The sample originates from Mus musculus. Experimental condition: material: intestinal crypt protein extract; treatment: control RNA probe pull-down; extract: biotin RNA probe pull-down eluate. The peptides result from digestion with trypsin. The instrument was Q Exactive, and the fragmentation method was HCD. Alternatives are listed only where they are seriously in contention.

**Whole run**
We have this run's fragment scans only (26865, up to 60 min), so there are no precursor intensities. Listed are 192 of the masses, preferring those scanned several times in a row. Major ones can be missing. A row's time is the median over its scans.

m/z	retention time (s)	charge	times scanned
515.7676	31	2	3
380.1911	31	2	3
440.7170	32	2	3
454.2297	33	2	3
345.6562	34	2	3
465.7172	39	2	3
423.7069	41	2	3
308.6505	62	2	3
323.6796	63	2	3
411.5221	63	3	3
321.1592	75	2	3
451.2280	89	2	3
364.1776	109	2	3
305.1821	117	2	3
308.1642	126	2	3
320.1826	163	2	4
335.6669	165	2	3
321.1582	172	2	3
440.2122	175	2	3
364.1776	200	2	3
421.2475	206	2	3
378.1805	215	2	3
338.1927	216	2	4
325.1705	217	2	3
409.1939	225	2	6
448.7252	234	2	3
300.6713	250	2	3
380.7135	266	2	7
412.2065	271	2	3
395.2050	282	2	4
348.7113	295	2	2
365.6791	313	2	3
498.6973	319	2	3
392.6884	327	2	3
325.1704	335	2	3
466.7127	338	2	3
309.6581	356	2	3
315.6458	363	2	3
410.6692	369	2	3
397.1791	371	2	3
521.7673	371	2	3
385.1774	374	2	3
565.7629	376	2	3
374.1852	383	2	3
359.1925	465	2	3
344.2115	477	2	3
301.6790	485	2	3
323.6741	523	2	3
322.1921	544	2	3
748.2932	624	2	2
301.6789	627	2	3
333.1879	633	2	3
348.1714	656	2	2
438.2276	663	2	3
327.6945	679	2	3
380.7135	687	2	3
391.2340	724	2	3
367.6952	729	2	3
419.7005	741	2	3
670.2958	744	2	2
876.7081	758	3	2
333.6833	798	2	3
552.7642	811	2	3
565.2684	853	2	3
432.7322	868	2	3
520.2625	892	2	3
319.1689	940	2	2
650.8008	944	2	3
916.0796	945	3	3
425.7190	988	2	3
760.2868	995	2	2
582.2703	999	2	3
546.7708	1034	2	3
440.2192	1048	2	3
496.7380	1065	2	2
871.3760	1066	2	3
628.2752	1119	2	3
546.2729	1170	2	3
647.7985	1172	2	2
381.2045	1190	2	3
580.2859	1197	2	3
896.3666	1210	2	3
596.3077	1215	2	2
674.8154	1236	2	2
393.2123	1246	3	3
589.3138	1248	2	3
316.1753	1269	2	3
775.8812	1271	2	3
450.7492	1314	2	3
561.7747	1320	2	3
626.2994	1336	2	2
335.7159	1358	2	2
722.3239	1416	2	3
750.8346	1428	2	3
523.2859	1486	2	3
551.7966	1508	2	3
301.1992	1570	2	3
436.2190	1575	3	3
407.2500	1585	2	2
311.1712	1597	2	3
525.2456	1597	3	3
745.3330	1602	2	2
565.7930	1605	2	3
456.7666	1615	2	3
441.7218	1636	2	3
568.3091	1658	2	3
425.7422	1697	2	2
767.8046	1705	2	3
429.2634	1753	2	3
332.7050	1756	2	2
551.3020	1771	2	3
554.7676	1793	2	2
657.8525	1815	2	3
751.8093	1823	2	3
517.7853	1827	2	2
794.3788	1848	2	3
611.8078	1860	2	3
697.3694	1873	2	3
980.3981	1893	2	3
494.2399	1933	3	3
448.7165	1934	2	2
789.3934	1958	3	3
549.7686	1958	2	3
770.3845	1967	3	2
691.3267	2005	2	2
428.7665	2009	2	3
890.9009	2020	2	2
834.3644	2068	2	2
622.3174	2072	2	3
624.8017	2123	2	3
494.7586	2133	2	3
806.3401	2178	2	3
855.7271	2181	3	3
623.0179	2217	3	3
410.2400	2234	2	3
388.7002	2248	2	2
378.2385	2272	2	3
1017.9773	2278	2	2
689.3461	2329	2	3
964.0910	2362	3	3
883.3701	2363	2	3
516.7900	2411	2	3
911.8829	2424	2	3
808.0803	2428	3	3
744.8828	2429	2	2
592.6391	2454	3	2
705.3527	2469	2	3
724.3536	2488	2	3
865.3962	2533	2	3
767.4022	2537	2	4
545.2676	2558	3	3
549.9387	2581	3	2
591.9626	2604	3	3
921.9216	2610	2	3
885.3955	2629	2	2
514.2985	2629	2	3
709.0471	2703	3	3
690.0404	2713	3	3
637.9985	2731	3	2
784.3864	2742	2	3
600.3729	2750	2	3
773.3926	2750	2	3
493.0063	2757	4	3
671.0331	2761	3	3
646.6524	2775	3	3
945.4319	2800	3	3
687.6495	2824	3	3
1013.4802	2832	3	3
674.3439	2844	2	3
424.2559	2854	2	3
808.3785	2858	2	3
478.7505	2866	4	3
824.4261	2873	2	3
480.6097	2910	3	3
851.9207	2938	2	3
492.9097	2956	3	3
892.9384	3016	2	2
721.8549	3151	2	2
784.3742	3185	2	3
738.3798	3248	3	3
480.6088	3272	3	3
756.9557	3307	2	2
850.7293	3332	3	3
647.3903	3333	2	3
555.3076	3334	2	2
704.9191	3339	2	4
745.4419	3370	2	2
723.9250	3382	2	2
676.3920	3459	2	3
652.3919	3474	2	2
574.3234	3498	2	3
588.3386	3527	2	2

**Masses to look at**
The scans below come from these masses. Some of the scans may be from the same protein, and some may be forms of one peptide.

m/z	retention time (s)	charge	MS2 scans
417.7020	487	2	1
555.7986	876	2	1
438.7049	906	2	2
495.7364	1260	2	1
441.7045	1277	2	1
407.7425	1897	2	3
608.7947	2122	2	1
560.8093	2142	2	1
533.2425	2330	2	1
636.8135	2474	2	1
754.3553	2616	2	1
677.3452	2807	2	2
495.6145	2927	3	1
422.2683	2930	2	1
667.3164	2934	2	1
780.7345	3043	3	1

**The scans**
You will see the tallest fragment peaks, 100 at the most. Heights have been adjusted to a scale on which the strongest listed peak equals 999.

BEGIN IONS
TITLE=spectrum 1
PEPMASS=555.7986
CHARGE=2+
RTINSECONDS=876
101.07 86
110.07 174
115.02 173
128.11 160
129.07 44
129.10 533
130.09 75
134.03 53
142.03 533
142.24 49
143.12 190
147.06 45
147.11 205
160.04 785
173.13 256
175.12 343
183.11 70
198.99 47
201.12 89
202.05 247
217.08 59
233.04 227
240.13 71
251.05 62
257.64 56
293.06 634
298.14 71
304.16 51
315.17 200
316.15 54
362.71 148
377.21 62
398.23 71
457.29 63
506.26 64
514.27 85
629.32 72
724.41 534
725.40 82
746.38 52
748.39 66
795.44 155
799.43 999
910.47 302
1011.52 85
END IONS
Top hit: VTDAPIHTTR
Match probability: 0.95
From: CDKN2A-interacting protein (Cdkn2aip, Q8BI72)
Fragment assignments: y6 (724.41); y1 (175.12); y8 (910.47); a2 (173.13); imm H (110.07); y7 (795.44); y6(2+) (362.71); b2 (201.12); y4 (514.27); y9 (1011.52); y7(2+) (398.23); b3-H2O (298.14); b2-H2O (183.11); y9(2+) (506.26); y3 (377.21); b3 (316.15)

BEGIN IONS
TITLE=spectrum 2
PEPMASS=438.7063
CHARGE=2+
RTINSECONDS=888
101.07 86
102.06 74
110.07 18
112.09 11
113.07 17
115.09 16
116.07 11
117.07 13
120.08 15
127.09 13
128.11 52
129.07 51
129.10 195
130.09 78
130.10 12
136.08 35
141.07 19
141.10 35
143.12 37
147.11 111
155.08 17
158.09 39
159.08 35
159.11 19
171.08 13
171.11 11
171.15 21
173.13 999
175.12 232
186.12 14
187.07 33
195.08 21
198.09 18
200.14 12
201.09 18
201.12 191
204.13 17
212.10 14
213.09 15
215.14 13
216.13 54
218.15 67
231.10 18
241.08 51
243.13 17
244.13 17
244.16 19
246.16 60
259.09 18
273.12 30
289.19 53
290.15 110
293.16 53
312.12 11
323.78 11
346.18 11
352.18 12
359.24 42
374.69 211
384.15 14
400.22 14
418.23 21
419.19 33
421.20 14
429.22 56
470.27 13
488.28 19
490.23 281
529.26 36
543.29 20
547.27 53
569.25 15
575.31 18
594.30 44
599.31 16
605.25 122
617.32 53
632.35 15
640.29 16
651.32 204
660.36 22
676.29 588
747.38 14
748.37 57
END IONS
Top hit: SIADAEDR
Match probability: 0.99
From: Poly(A) RNA polymerase, mitochondrial (Mtpap, Q9D0D3)
Fragment assignments: a2 (173.13); y6 (676.29); y4 (490.23); y1 (175.12); b2 (201.12); y5 (605.25); y2 (290.15); imm E (102.06); y1-NH3 (158.09); internal AD-CO (159.08); internal AD (187.07); y3 (419.19); y2-NH3 (273.12); a3 (244.16); internal AE (201.09); b6-H2O (569.25); imm R-NH3 (112.09)

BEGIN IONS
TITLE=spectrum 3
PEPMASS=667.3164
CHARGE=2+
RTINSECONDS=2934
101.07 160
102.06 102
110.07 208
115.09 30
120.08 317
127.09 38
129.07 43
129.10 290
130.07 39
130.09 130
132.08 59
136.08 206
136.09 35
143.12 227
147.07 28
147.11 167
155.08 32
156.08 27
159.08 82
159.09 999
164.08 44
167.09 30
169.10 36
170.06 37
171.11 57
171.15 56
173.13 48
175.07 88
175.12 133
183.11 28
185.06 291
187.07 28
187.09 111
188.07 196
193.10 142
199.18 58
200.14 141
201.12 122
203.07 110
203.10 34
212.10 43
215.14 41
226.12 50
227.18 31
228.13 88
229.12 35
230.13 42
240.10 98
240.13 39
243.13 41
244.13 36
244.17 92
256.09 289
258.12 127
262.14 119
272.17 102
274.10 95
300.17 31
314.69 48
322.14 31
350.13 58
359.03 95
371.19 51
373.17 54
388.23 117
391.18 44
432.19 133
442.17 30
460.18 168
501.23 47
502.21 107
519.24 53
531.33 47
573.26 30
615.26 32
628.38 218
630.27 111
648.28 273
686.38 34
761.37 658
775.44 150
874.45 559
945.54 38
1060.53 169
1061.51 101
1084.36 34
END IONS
Top hit: DSAWILEQEDK
Match probability: 0.99
From: Poly(A) RNA polymerase, mitochondrial (Mtpap, Q9D0D3)
Fragment assignments: imm W (159.09); y6 (761.37); y7 (874.45); b2-H2O (185.06); y1-H2O (129.10); b3-H2O (256.09); y5 (648.28); y8 (1060.53); b4 (460.18); y1 (147.11); imm Q (101.07); a4 (432.19); y1-NH3 (130.09); internal AW (258.12); y2 (262.14); y5-H2O (630.27); b2 (203.07); y4-NH3 (502.21); internal WI-CO (272.17); imm E (102.06); b3 (274.10); a2 (175.07); internal SA (159.08); internal IL-CO (199.18); y3-H2O (373.17); y4 (519.24); internal LEQ (371.19); y4-H2O (501.23); y3 (391.18); internal AW-CO (230.13); internal LE (243.13); internal LE-CO (215.14); y2-H2O (244.13); internal WI (300.17); internal IL (227.18); b4-H2O (442.17); b5 (573.26)

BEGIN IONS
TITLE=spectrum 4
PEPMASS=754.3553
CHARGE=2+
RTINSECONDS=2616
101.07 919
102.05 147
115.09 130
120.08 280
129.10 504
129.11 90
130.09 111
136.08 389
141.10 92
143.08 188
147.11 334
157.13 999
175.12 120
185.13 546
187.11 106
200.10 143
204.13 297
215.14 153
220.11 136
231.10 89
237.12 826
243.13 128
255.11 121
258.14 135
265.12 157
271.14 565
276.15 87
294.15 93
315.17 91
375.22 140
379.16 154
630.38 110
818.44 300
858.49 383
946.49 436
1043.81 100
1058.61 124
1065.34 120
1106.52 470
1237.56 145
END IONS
Top hit: AAQMC(cam)GAGMAAIVEK
Match probability: 0.99
From: Hexokinase HKDC1 (Hkdc1, Q91W97)
Fragment assignments: imm Q (101.07); b3 (271.14); y1-H2O (129.10); y11 (1106.52); y10 (946.49); y1 (147.11); y8 (818.44); b2 (143.08); imm E (102.05); y12 (1237.56); y3 (375.22); y2-H2O (258.14); a2 (115.09); y1-NH3 (130.09); y6 (630.38); y2 (276.15)

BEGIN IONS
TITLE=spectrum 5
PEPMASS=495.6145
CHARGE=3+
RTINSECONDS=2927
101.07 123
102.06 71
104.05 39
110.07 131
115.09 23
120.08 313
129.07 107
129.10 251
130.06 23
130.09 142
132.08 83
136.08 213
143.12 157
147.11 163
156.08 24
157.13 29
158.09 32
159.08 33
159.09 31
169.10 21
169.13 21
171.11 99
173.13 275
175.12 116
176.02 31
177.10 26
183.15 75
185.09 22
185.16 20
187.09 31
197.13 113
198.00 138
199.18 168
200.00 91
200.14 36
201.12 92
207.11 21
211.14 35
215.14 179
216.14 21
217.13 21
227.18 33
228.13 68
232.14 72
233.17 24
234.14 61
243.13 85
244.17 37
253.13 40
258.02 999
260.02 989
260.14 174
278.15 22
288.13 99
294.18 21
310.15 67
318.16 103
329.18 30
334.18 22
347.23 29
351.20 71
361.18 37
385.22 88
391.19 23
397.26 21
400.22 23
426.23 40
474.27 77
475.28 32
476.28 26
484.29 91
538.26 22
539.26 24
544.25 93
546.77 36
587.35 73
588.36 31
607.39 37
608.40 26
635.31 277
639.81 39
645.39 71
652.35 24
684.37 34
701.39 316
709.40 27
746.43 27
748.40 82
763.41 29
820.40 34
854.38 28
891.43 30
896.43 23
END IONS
Top hit: TVQPLAETGLQLSK
Match probability: 0.90
From: Acyl-CoA dehydrogenase family member 11 (Acad11, Q80XL6)
Fragment assignments: a2 (173.13); y1-H2O (129.10); y1 (147.11); y1-NH3 (130.09); imm Q (101.07); b2 (201.12); imm E (102.06); y6 (645.39); y2 (234.14); b4 (426.23); y4 (475.28); b3 (329.18); y3 (347.23); y7 (746.43); y2-H2O (216.14)

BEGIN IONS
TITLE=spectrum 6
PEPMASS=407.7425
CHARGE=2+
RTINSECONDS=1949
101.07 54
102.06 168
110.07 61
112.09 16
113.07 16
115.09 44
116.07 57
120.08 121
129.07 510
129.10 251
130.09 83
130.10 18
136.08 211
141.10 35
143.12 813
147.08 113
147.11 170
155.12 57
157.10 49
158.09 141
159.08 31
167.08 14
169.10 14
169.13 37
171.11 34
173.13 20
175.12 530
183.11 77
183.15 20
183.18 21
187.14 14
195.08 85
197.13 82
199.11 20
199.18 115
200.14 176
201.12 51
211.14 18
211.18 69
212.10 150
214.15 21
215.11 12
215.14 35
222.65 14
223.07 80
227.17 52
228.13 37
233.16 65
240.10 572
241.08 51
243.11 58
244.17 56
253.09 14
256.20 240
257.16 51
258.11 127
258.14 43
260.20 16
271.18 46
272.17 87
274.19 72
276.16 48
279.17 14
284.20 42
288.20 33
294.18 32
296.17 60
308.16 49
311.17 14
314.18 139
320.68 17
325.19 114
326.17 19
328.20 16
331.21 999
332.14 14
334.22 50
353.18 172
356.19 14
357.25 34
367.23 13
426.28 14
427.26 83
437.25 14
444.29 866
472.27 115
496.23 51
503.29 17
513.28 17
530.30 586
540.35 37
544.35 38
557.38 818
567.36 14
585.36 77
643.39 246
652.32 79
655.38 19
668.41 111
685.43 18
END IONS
Top hit: EQLLGVR
Match probability: 0.99
From: Hexokinase HKDC1 (Hkdc1, Q91W97)
Fragment assignments: y3 (331.21); y4 (444.29); y5 (557.38); internal LG-CO (143.12); b2-H2O (240.10); y1 (175.12); internal GV-CO (129.10); b3-H2O (353.18); a1 (102.06); y1-NH3 (158.09); y3-NH3 (314.18); b2 (258.11); internal LL-CO (199.18); y6-NH3 (668.41); y4-NH3 (427.26); y2 (274.19); imm Q (101.07); internal LL (227.17); b2-NH3 (241.08); y2-NH3 (257.16); internal GV (157.10); internal LLG (284.20); y5-NH3 (540.35); internal LG (171.11); y6 (685.43); imm R-NH3 (112.09); y4-H2O (426.28); y4(2+) (222.65)

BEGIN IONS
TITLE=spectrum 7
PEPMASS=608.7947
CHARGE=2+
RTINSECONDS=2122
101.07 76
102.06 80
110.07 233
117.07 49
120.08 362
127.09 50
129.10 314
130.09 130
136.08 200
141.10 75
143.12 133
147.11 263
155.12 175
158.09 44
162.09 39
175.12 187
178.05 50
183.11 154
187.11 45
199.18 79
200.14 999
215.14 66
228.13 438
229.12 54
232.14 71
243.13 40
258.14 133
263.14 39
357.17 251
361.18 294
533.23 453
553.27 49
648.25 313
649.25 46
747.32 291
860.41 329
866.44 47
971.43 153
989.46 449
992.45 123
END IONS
Top hit: NIELVDGDEGR
Match probability: 0.99
From: Hexokinase HKDC1 (Hkdc1, Q91W97)
Fragment assignments: a2 (200.14); y5 (533.23); y9 (989.46); b2 (228.13); y8 (860.41); y6 (648.25); y3 (361.18); y7 (747.32); b3 (357.17); y1 (175.12); imm E (102.06); y2 (232.14); internal IE-CO (215.14); y1-NH3 (158.09); internal IE (243.13)

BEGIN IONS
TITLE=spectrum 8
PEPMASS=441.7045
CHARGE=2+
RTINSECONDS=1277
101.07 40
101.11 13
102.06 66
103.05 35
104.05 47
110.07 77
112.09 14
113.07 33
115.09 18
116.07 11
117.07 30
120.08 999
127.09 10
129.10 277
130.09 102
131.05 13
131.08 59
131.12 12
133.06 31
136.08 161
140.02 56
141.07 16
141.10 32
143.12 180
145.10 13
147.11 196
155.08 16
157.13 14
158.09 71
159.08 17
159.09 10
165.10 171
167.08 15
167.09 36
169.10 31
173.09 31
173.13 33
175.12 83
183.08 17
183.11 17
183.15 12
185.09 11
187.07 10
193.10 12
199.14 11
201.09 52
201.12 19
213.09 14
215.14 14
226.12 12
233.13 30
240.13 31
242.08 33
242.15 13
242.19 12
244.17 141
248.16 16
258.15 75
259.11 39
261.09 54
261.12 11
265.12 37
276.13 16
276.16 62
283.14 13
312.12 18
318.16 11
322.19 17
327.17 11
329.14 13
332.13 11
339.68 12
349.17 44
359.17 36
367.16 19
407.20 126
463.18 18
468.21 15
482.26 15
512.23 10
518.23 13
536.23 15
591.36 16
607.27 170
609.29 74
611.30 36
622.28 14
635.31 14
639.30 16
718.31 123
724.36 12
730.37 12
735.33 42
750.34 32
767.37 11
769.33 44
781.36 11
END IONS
Top hit: FQAEMEK
Match probability: 0.99
From: Hexokinase HKDC1 (Hkdc1, Q91W97)
Fragment assignments: imm F (120.08); y1-H2O (129.10); y1 (147.11); y5 (607.27); y3 (407.20); y6-NH3 (718.31); y1-NH3 (130.09); y2-H2O (258.15); imm E (102.06); y2 (276.16); internal EM (261.09); internal AE (201.09); imm M (104.05); y6 (735.33); imm Q (101.07); b2-NH3 (259.11); y6-H2O(2+) (359.17); internal AE-CO (173.09); internal AE-H2O (183.08); b2 (276.13); y4 (536.23); y4-H2O (518.23); imm K (101.11); internal QAE (329.14); internal AEM (332.13)

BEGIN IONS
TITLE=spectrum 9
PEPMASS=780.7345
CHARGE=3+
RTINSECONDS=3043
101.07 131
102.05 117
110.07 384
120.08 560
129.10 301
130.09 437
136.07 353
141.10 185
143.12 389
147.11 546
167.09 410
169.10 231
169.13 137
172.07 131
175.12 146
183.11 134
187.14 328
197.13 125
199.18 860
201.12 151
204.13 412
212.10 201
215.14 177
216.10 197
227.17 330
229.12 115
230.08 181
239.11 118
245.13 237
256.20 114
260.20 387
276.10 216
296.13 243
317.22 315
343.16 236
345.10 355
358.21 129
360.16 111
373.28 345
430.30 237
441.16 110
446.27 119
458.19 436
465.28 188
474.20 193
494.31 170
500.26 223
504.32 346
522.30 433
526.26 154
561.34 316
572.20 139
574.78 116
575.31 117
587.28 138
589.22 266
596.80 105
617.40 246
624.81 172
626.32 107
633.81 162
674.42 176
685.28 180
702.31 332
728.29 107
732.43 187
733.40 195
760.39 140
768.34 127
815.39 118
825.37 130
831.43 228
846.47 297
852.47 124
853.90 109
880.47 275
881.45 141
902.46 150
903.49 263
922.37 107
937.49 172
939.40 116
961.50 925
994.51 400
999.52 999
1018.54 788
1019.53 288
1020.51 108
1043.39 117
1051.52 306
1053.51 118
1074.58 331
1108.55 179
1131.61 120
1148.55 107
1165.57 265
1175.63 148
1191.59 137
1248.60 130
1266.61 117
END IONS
Top hit: not identified

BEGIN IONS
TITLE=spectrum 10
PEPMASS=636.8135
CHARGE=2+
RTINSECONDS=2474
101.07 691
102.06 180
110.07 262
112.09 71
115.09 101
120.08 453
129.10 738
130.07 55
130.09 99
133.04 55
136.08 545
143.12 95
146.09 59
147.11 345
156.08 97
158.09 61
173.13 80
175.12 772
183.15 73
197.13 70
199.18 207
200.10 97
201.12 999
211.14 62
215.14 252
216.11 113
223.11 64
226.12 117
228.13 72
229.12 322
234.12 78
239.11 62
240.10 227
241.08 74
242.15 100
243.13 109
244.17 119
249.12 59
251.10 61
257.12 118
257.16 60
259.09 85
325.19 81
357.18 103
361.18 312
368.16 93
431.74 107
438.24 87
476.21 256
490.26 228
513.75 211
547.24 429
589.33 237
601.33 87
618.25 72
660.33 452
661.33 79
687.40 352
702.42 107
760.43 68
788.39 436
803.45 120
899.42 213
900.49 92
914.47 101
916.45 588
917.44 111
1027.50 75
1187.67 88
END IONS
Top hit: DLQQQLADADR
Match probability: 0.99
From: Uveal autoantigen with coiled-coil domains and ankyrin repeats (Uaca, Q8CGB3)
Fragment assignments: a2 (201.12); y1 (175.12); imm Q (101.07); y8 (916.45); y6 (660.33); y7 (788.39); y5 (547.24); b2 (229.12); y3 (361.18); y4 (476.21); y8-NH3 (899.42); y9-H2O(2+) (513.75); b3 (357.18); imm R-NH3 (112.09); y1-NH3 (158.09)

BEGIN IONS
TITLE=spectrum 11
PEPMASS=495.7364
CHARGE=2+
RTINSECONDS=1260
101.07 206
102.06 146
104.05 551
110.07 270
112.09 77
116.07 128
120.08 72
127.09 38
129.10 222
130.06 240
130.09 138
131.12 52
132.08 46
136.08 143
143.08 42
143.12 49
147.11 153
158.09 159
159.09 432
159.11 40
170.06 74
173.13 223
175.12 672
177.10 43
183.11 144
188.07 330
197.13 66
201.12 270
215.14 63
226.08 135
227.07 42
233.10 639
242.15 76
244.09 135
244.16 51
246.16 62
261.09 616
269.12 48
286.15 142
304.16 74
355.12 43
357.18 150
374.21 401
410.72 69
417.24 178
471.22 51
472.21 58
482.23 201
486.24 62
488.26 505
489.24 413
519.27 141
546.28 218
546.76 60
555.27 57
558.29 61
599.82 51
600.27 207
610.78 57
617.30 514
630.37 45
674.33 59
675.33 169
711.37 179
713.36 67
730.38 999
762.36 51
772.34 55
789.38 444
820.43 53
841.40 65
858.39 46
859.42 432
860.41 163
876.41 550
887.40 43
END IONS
Top hit: MELQDQAR
Match probability: 0.99
From: Acyl-CoA dehydrogenase family member 11 (Acad11, Q80XL6)
Fragment assignments: y6 (730.38); y1 (175.12); a2 (233.10); b2 (261.09); imm M (104.05); y5 (617.30); y7 (859.42); y4 (489.24); y3 (374.21); y5-NH3 (600.27); imm Q (101.07); y1-NH3 (158.09); y3-NH3 (357.18); imm E (102.06); internal QD (244.09); imm R-NH3 (112.09); internal LQ (242.15); y6-NH3 (713.36); y2 (246.16); y4-NH3 (472.21)

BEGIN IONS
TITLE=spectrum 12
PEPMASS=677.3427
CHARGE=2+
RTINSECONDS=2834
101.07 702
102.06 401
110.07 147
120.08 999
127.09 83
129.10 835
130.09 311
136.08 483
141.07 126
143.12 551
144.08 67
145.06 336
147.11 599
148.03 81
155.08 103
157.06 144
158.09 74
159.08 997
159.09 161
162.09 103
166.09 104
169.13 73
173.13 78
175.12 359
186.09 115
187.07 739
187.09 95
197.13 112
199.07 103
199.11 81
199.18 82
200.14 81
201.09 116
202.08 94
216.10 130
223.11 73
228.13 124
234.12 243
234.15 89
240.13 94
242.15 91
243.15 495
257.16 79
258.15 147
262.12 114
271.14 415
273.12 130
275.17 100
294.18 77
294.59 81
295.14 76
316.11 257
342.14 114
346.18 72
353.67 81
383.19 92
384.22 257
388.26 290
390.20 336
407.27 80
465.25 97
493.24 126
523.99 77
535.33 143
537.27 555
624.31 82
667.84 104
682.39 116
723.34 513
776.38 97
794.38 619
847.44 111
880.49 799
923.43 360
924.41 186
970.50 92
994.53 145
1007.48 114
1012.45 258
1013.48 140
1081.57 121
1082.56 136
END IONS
Top hit: SGQSNPTFFLQK
Match probability: 0.99
From: Acyl-CoA dehydrogenase family member 11 (Acad11, Q80XL6)
Fragment assignments: imm F (120.08); y1-H2O (129.10); y7 (880.49); imm Q (101.07); y1 (147.11); b2 (145.06); y1-NH3 (130.09); y3 (388.26); y2-NH3 (258.15); y8 (994.53); y4 (535.33); b3 (273.12); internal PTFF (493.24); y9 (1081.57); y5 (682.39); b4-H2O (342.14); y2 (275.17); y2-H2O (257.16); internal PTF (346.18)

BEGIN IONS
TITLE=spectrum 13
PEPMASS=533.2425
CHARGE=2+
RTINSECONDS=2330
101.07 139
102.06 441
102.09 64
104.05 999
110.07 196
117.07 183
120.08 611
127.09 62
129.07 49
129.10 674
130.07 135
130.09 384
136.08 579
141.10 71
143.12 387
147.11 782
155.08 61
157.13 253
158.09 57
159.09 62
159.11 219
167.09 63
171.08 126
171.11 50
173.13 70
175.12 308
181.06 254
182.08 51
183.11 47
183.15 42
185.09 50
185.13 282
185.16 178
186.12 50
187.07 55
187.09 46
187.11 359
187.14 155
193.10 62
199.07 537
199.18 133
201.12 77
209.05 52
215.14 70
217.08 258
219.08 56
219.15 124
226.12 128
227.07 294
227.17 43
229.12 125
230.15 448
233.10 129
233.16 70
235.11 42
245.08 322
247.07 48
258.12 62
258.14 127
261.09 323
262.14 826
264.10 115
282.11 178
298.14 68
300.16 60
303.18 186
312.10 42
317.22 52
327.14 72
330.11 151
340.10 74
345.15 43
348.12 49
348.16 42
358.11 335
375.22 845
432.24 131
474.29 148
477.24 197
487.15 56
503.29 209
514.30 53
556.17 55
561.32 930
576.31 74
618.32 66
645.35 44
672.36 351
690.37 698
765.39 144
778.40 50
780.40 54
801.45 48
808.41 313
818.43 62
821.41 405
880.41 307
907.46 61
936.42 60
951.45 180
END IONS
Top hit: EDMESVLDK
Match probability: 0.99
From: Signal recognition particle receptor subunit alpha (Srpra, Q9DBG7)
Fragment assignments: imm M (104.05); y5 (561.32); y3 (375.22); y2 (262.14); y1 (147.11); y6 (690.37); y1-H2O (129.10); a1 (102.06); y7 (821.41); y1-NH3 (130.09); internal SV (187.11); y6-H2O (672.36); b3-H2O (358.11); internal ME (261.09); b2 (245.08); b2-H2O (227.07); a2 (217.08); internal SV-CO (159.11); y4 (474.29); internal ME-CO (233.10); internal LD (229.12); internal LD-CO (201.12); internal DM-CO (219.08); b4-H2O (487.15); a3 (348.12); internal DM (247.07)

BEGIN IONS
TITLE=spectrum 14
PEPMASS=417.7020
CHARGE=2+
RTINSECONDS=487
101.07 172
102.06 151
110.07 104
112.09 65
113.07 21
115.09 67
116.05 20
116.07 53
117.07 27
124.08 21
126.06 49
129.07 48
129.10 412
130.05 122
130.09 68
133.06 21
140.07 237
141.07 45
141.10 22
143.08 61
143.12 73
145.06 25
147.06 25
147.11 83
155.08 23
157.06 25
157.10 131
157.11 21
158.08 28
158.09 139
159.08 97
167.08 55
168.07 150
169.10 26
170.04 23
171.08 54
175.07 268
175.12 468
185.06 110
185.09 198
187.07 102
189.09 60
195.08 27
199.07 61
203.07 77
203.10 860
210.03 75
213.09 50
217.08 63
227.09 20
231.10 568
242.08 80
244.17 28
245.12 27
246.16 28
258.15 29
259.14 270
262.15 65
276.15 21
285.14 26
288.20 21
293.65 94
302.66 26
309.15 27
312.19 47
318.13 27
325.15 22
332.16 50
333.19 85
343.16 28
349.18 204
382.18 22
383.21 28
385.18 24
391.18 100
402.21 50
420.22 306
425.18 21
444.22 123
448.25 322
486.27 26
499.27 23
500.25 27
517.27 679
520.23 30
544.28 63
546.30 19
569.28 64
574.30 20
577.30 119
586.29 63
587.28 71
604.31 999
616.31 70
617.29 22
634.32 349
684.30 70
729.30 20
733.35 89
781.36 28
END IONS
Top hit: TESPSASR
Match probability: 0.99
From: Acyl-CoA dehydrogenase family member 11 (Acad11, Q80XL6)
Fragment assignments: y6 (604.31); a2 (203.10); y5 (517.27); b2 (231.10); y1 (175.12); y4 (420.22); y5(2+) (259.14); internal SP (185.09); imm E (102.06); y1-NH3 (158.09); internal SP-CO (157.10); internal SA (159.08); y6-H2O(2+) (293.65); y7 (733.35); y3 (333.19); y6-NH3 (587.28); y2 (262.15); imm R-NH3 (112.09); y6-H2O (586.29); internal ES (217.08); internal ES-H2O (199.07); internal ES-CO (189.09); internal SP-H2O (167.08); b2-H2O (213.09); y4-H2O (402.21); internal SA-H2O (141.07); internal SPSA (343.16); y5-NH3 (500.25); b3 (318.13); y2-NH3 (245.12); y6(2+) (302.66); y5-H2O (499.27); y1-H2O (157.11)

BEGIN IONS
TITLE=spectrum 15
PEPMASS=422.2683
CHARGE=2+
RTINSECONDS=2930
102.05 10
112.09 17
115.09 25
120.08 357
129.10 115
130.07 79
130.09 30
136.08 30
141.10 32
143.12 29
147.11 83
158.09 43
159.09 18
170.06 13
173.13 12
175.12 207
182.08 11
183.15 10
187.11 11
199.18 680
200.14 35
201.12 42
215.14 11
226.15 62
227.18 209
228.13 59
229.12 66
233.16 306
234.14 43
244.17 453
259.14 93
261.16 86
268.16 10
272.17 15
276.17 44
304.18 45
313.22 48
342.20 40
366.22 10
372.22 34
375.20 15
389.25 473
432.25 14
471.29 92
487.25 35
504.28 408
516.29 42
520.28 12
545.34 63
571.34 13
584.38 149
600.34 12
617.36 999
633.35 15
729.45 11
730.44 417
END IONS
Top hit: ILIDLTR
Match probability: 0.99
From: Hexokinase HKDC1 (Hkdc1, Q91W97)
Fragment assignments: y5 (617.36); a2 (199.18); y3 (389.25); y6 (730.44); y4 (504.28); b2 (227.18); y1 (175.12); y2-NH3 (259.14); internal ID (229.12); y2 (276.17); y1-NH3 (158.09); internal ID-CO (201.12); internal LID (342.20); y4-NH3 (487.25); y3-NH3 (372.22); imm R-NH3 (112.09); y5-NH3 (600.34); internal LT (215.14)

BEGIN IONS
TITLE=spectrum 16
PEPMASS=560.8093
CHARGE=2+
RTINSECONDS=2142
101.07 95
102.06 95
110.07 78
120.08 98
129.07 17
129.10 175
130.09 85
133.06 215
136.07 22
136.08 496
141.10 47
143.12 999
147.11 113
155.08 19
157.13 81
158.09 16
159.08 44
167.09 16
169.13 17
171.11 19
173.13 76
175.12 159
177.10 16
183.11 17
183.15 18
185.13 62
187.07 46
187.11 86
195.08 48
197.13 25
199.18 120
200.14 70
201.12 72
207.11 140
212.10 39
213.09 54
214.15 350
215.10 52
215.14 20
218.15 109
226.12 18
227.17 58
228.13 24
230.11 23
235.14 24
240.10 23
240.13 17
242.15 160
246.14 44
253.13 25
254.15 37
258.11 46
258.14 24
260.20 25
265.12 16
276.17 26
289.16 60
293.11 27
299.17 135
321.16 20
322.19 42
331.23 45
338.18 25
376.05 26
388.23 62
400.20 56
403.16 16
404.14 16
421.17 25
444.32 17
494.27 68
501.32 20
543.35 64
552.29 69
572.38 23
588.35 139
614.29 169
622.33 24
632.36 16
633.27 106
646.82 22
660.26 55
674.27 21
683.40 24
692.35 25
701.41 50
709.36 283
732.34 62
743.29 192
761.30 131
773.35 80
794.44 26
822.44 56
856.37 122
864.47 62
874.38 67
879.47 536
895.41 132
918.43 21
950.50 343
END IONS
Top hit: (cam)-LAGISQGVYR
Match probability: 0.85
From: Acyl-CoA dehydrogenase family member 11 (Acad11, Q80XL6)
Fragment assignments: a1 (143.12); y8 (879.47); imm Y (136.08); a2 (214.15); y9 (950.50); y6 (709.36); b2 (242.15); y1 (175.12); b3 (299.17); imm Q (101.07); internal IS-CO (173.13); internal IS (201.12); parent-NH3(2+) (552.29); y4 (494.27); y7 (822.44); y2 (338.18); internal GIS (258.14); y5 (622.33); y2-NH3 (321.16); b1 (171.11); internal AG (129.07); internal IS-H2O (183.11); internal GIS-H2O (240.13); y1-NH3 (158.09)

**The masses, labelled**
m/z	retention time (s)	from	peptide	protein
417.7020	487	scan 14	TESPSASR	Acad11
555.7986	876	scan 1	VTDAPIHTTR	Cdkn2aip
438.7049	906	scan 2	SIADAEDR	Mtpap
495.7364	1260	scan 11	MELQDQAR	Acad11
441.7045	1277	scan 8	FQAEMEK	Hkdc1
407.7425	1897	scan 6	EQLLGVR	Hkdc1
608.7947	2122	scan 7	NIELVDGDEGR	Hkdc1
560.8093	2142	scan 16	(cam)-LAGISQGVYR	Acad11
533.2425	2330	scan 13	EDMESVLDK	Srpra
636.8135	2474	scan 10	DLQQQLADADR	Uaca
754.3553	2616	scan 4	AAQMC(cam)GAGMAAIVEK	Hkdc1
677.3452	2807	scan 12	SGQSNPTFFLQK	Acad11
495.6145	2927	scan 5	TVQPLAETGLQLSK	Acad11
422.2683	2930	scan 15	ILIDLTR	Hkdc1
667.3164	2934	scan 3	DSAWILEQEDK	Mtpap
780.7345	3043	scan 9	not assigned	-

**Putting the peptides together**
- Scans 2 and 3: 2 peptides of Poly(A) RNA polymerase, mitochondrial (Mtpap, Q9D0D3). These scans cover residues 407-414 and 507-517 of its 585 residues.
- Scans 4, 6, 7, 8 and 15: 5 peptides of Hexokinase HKDC1 (Hkdc1, Q91W97). These scans cover residues 43-49, 482-488, 689-699, 754-760 and 827-841 of its 915 residues.
- Scans 5, 11, 12, 14 and 16: 5 peptides of Acyl-CoA dehydrogenase family member 11 (Acad11, Q80XL6). These scans cover residues 49-60, 315-324, 342-355, 555-562 and 766-773 of its 779 residues.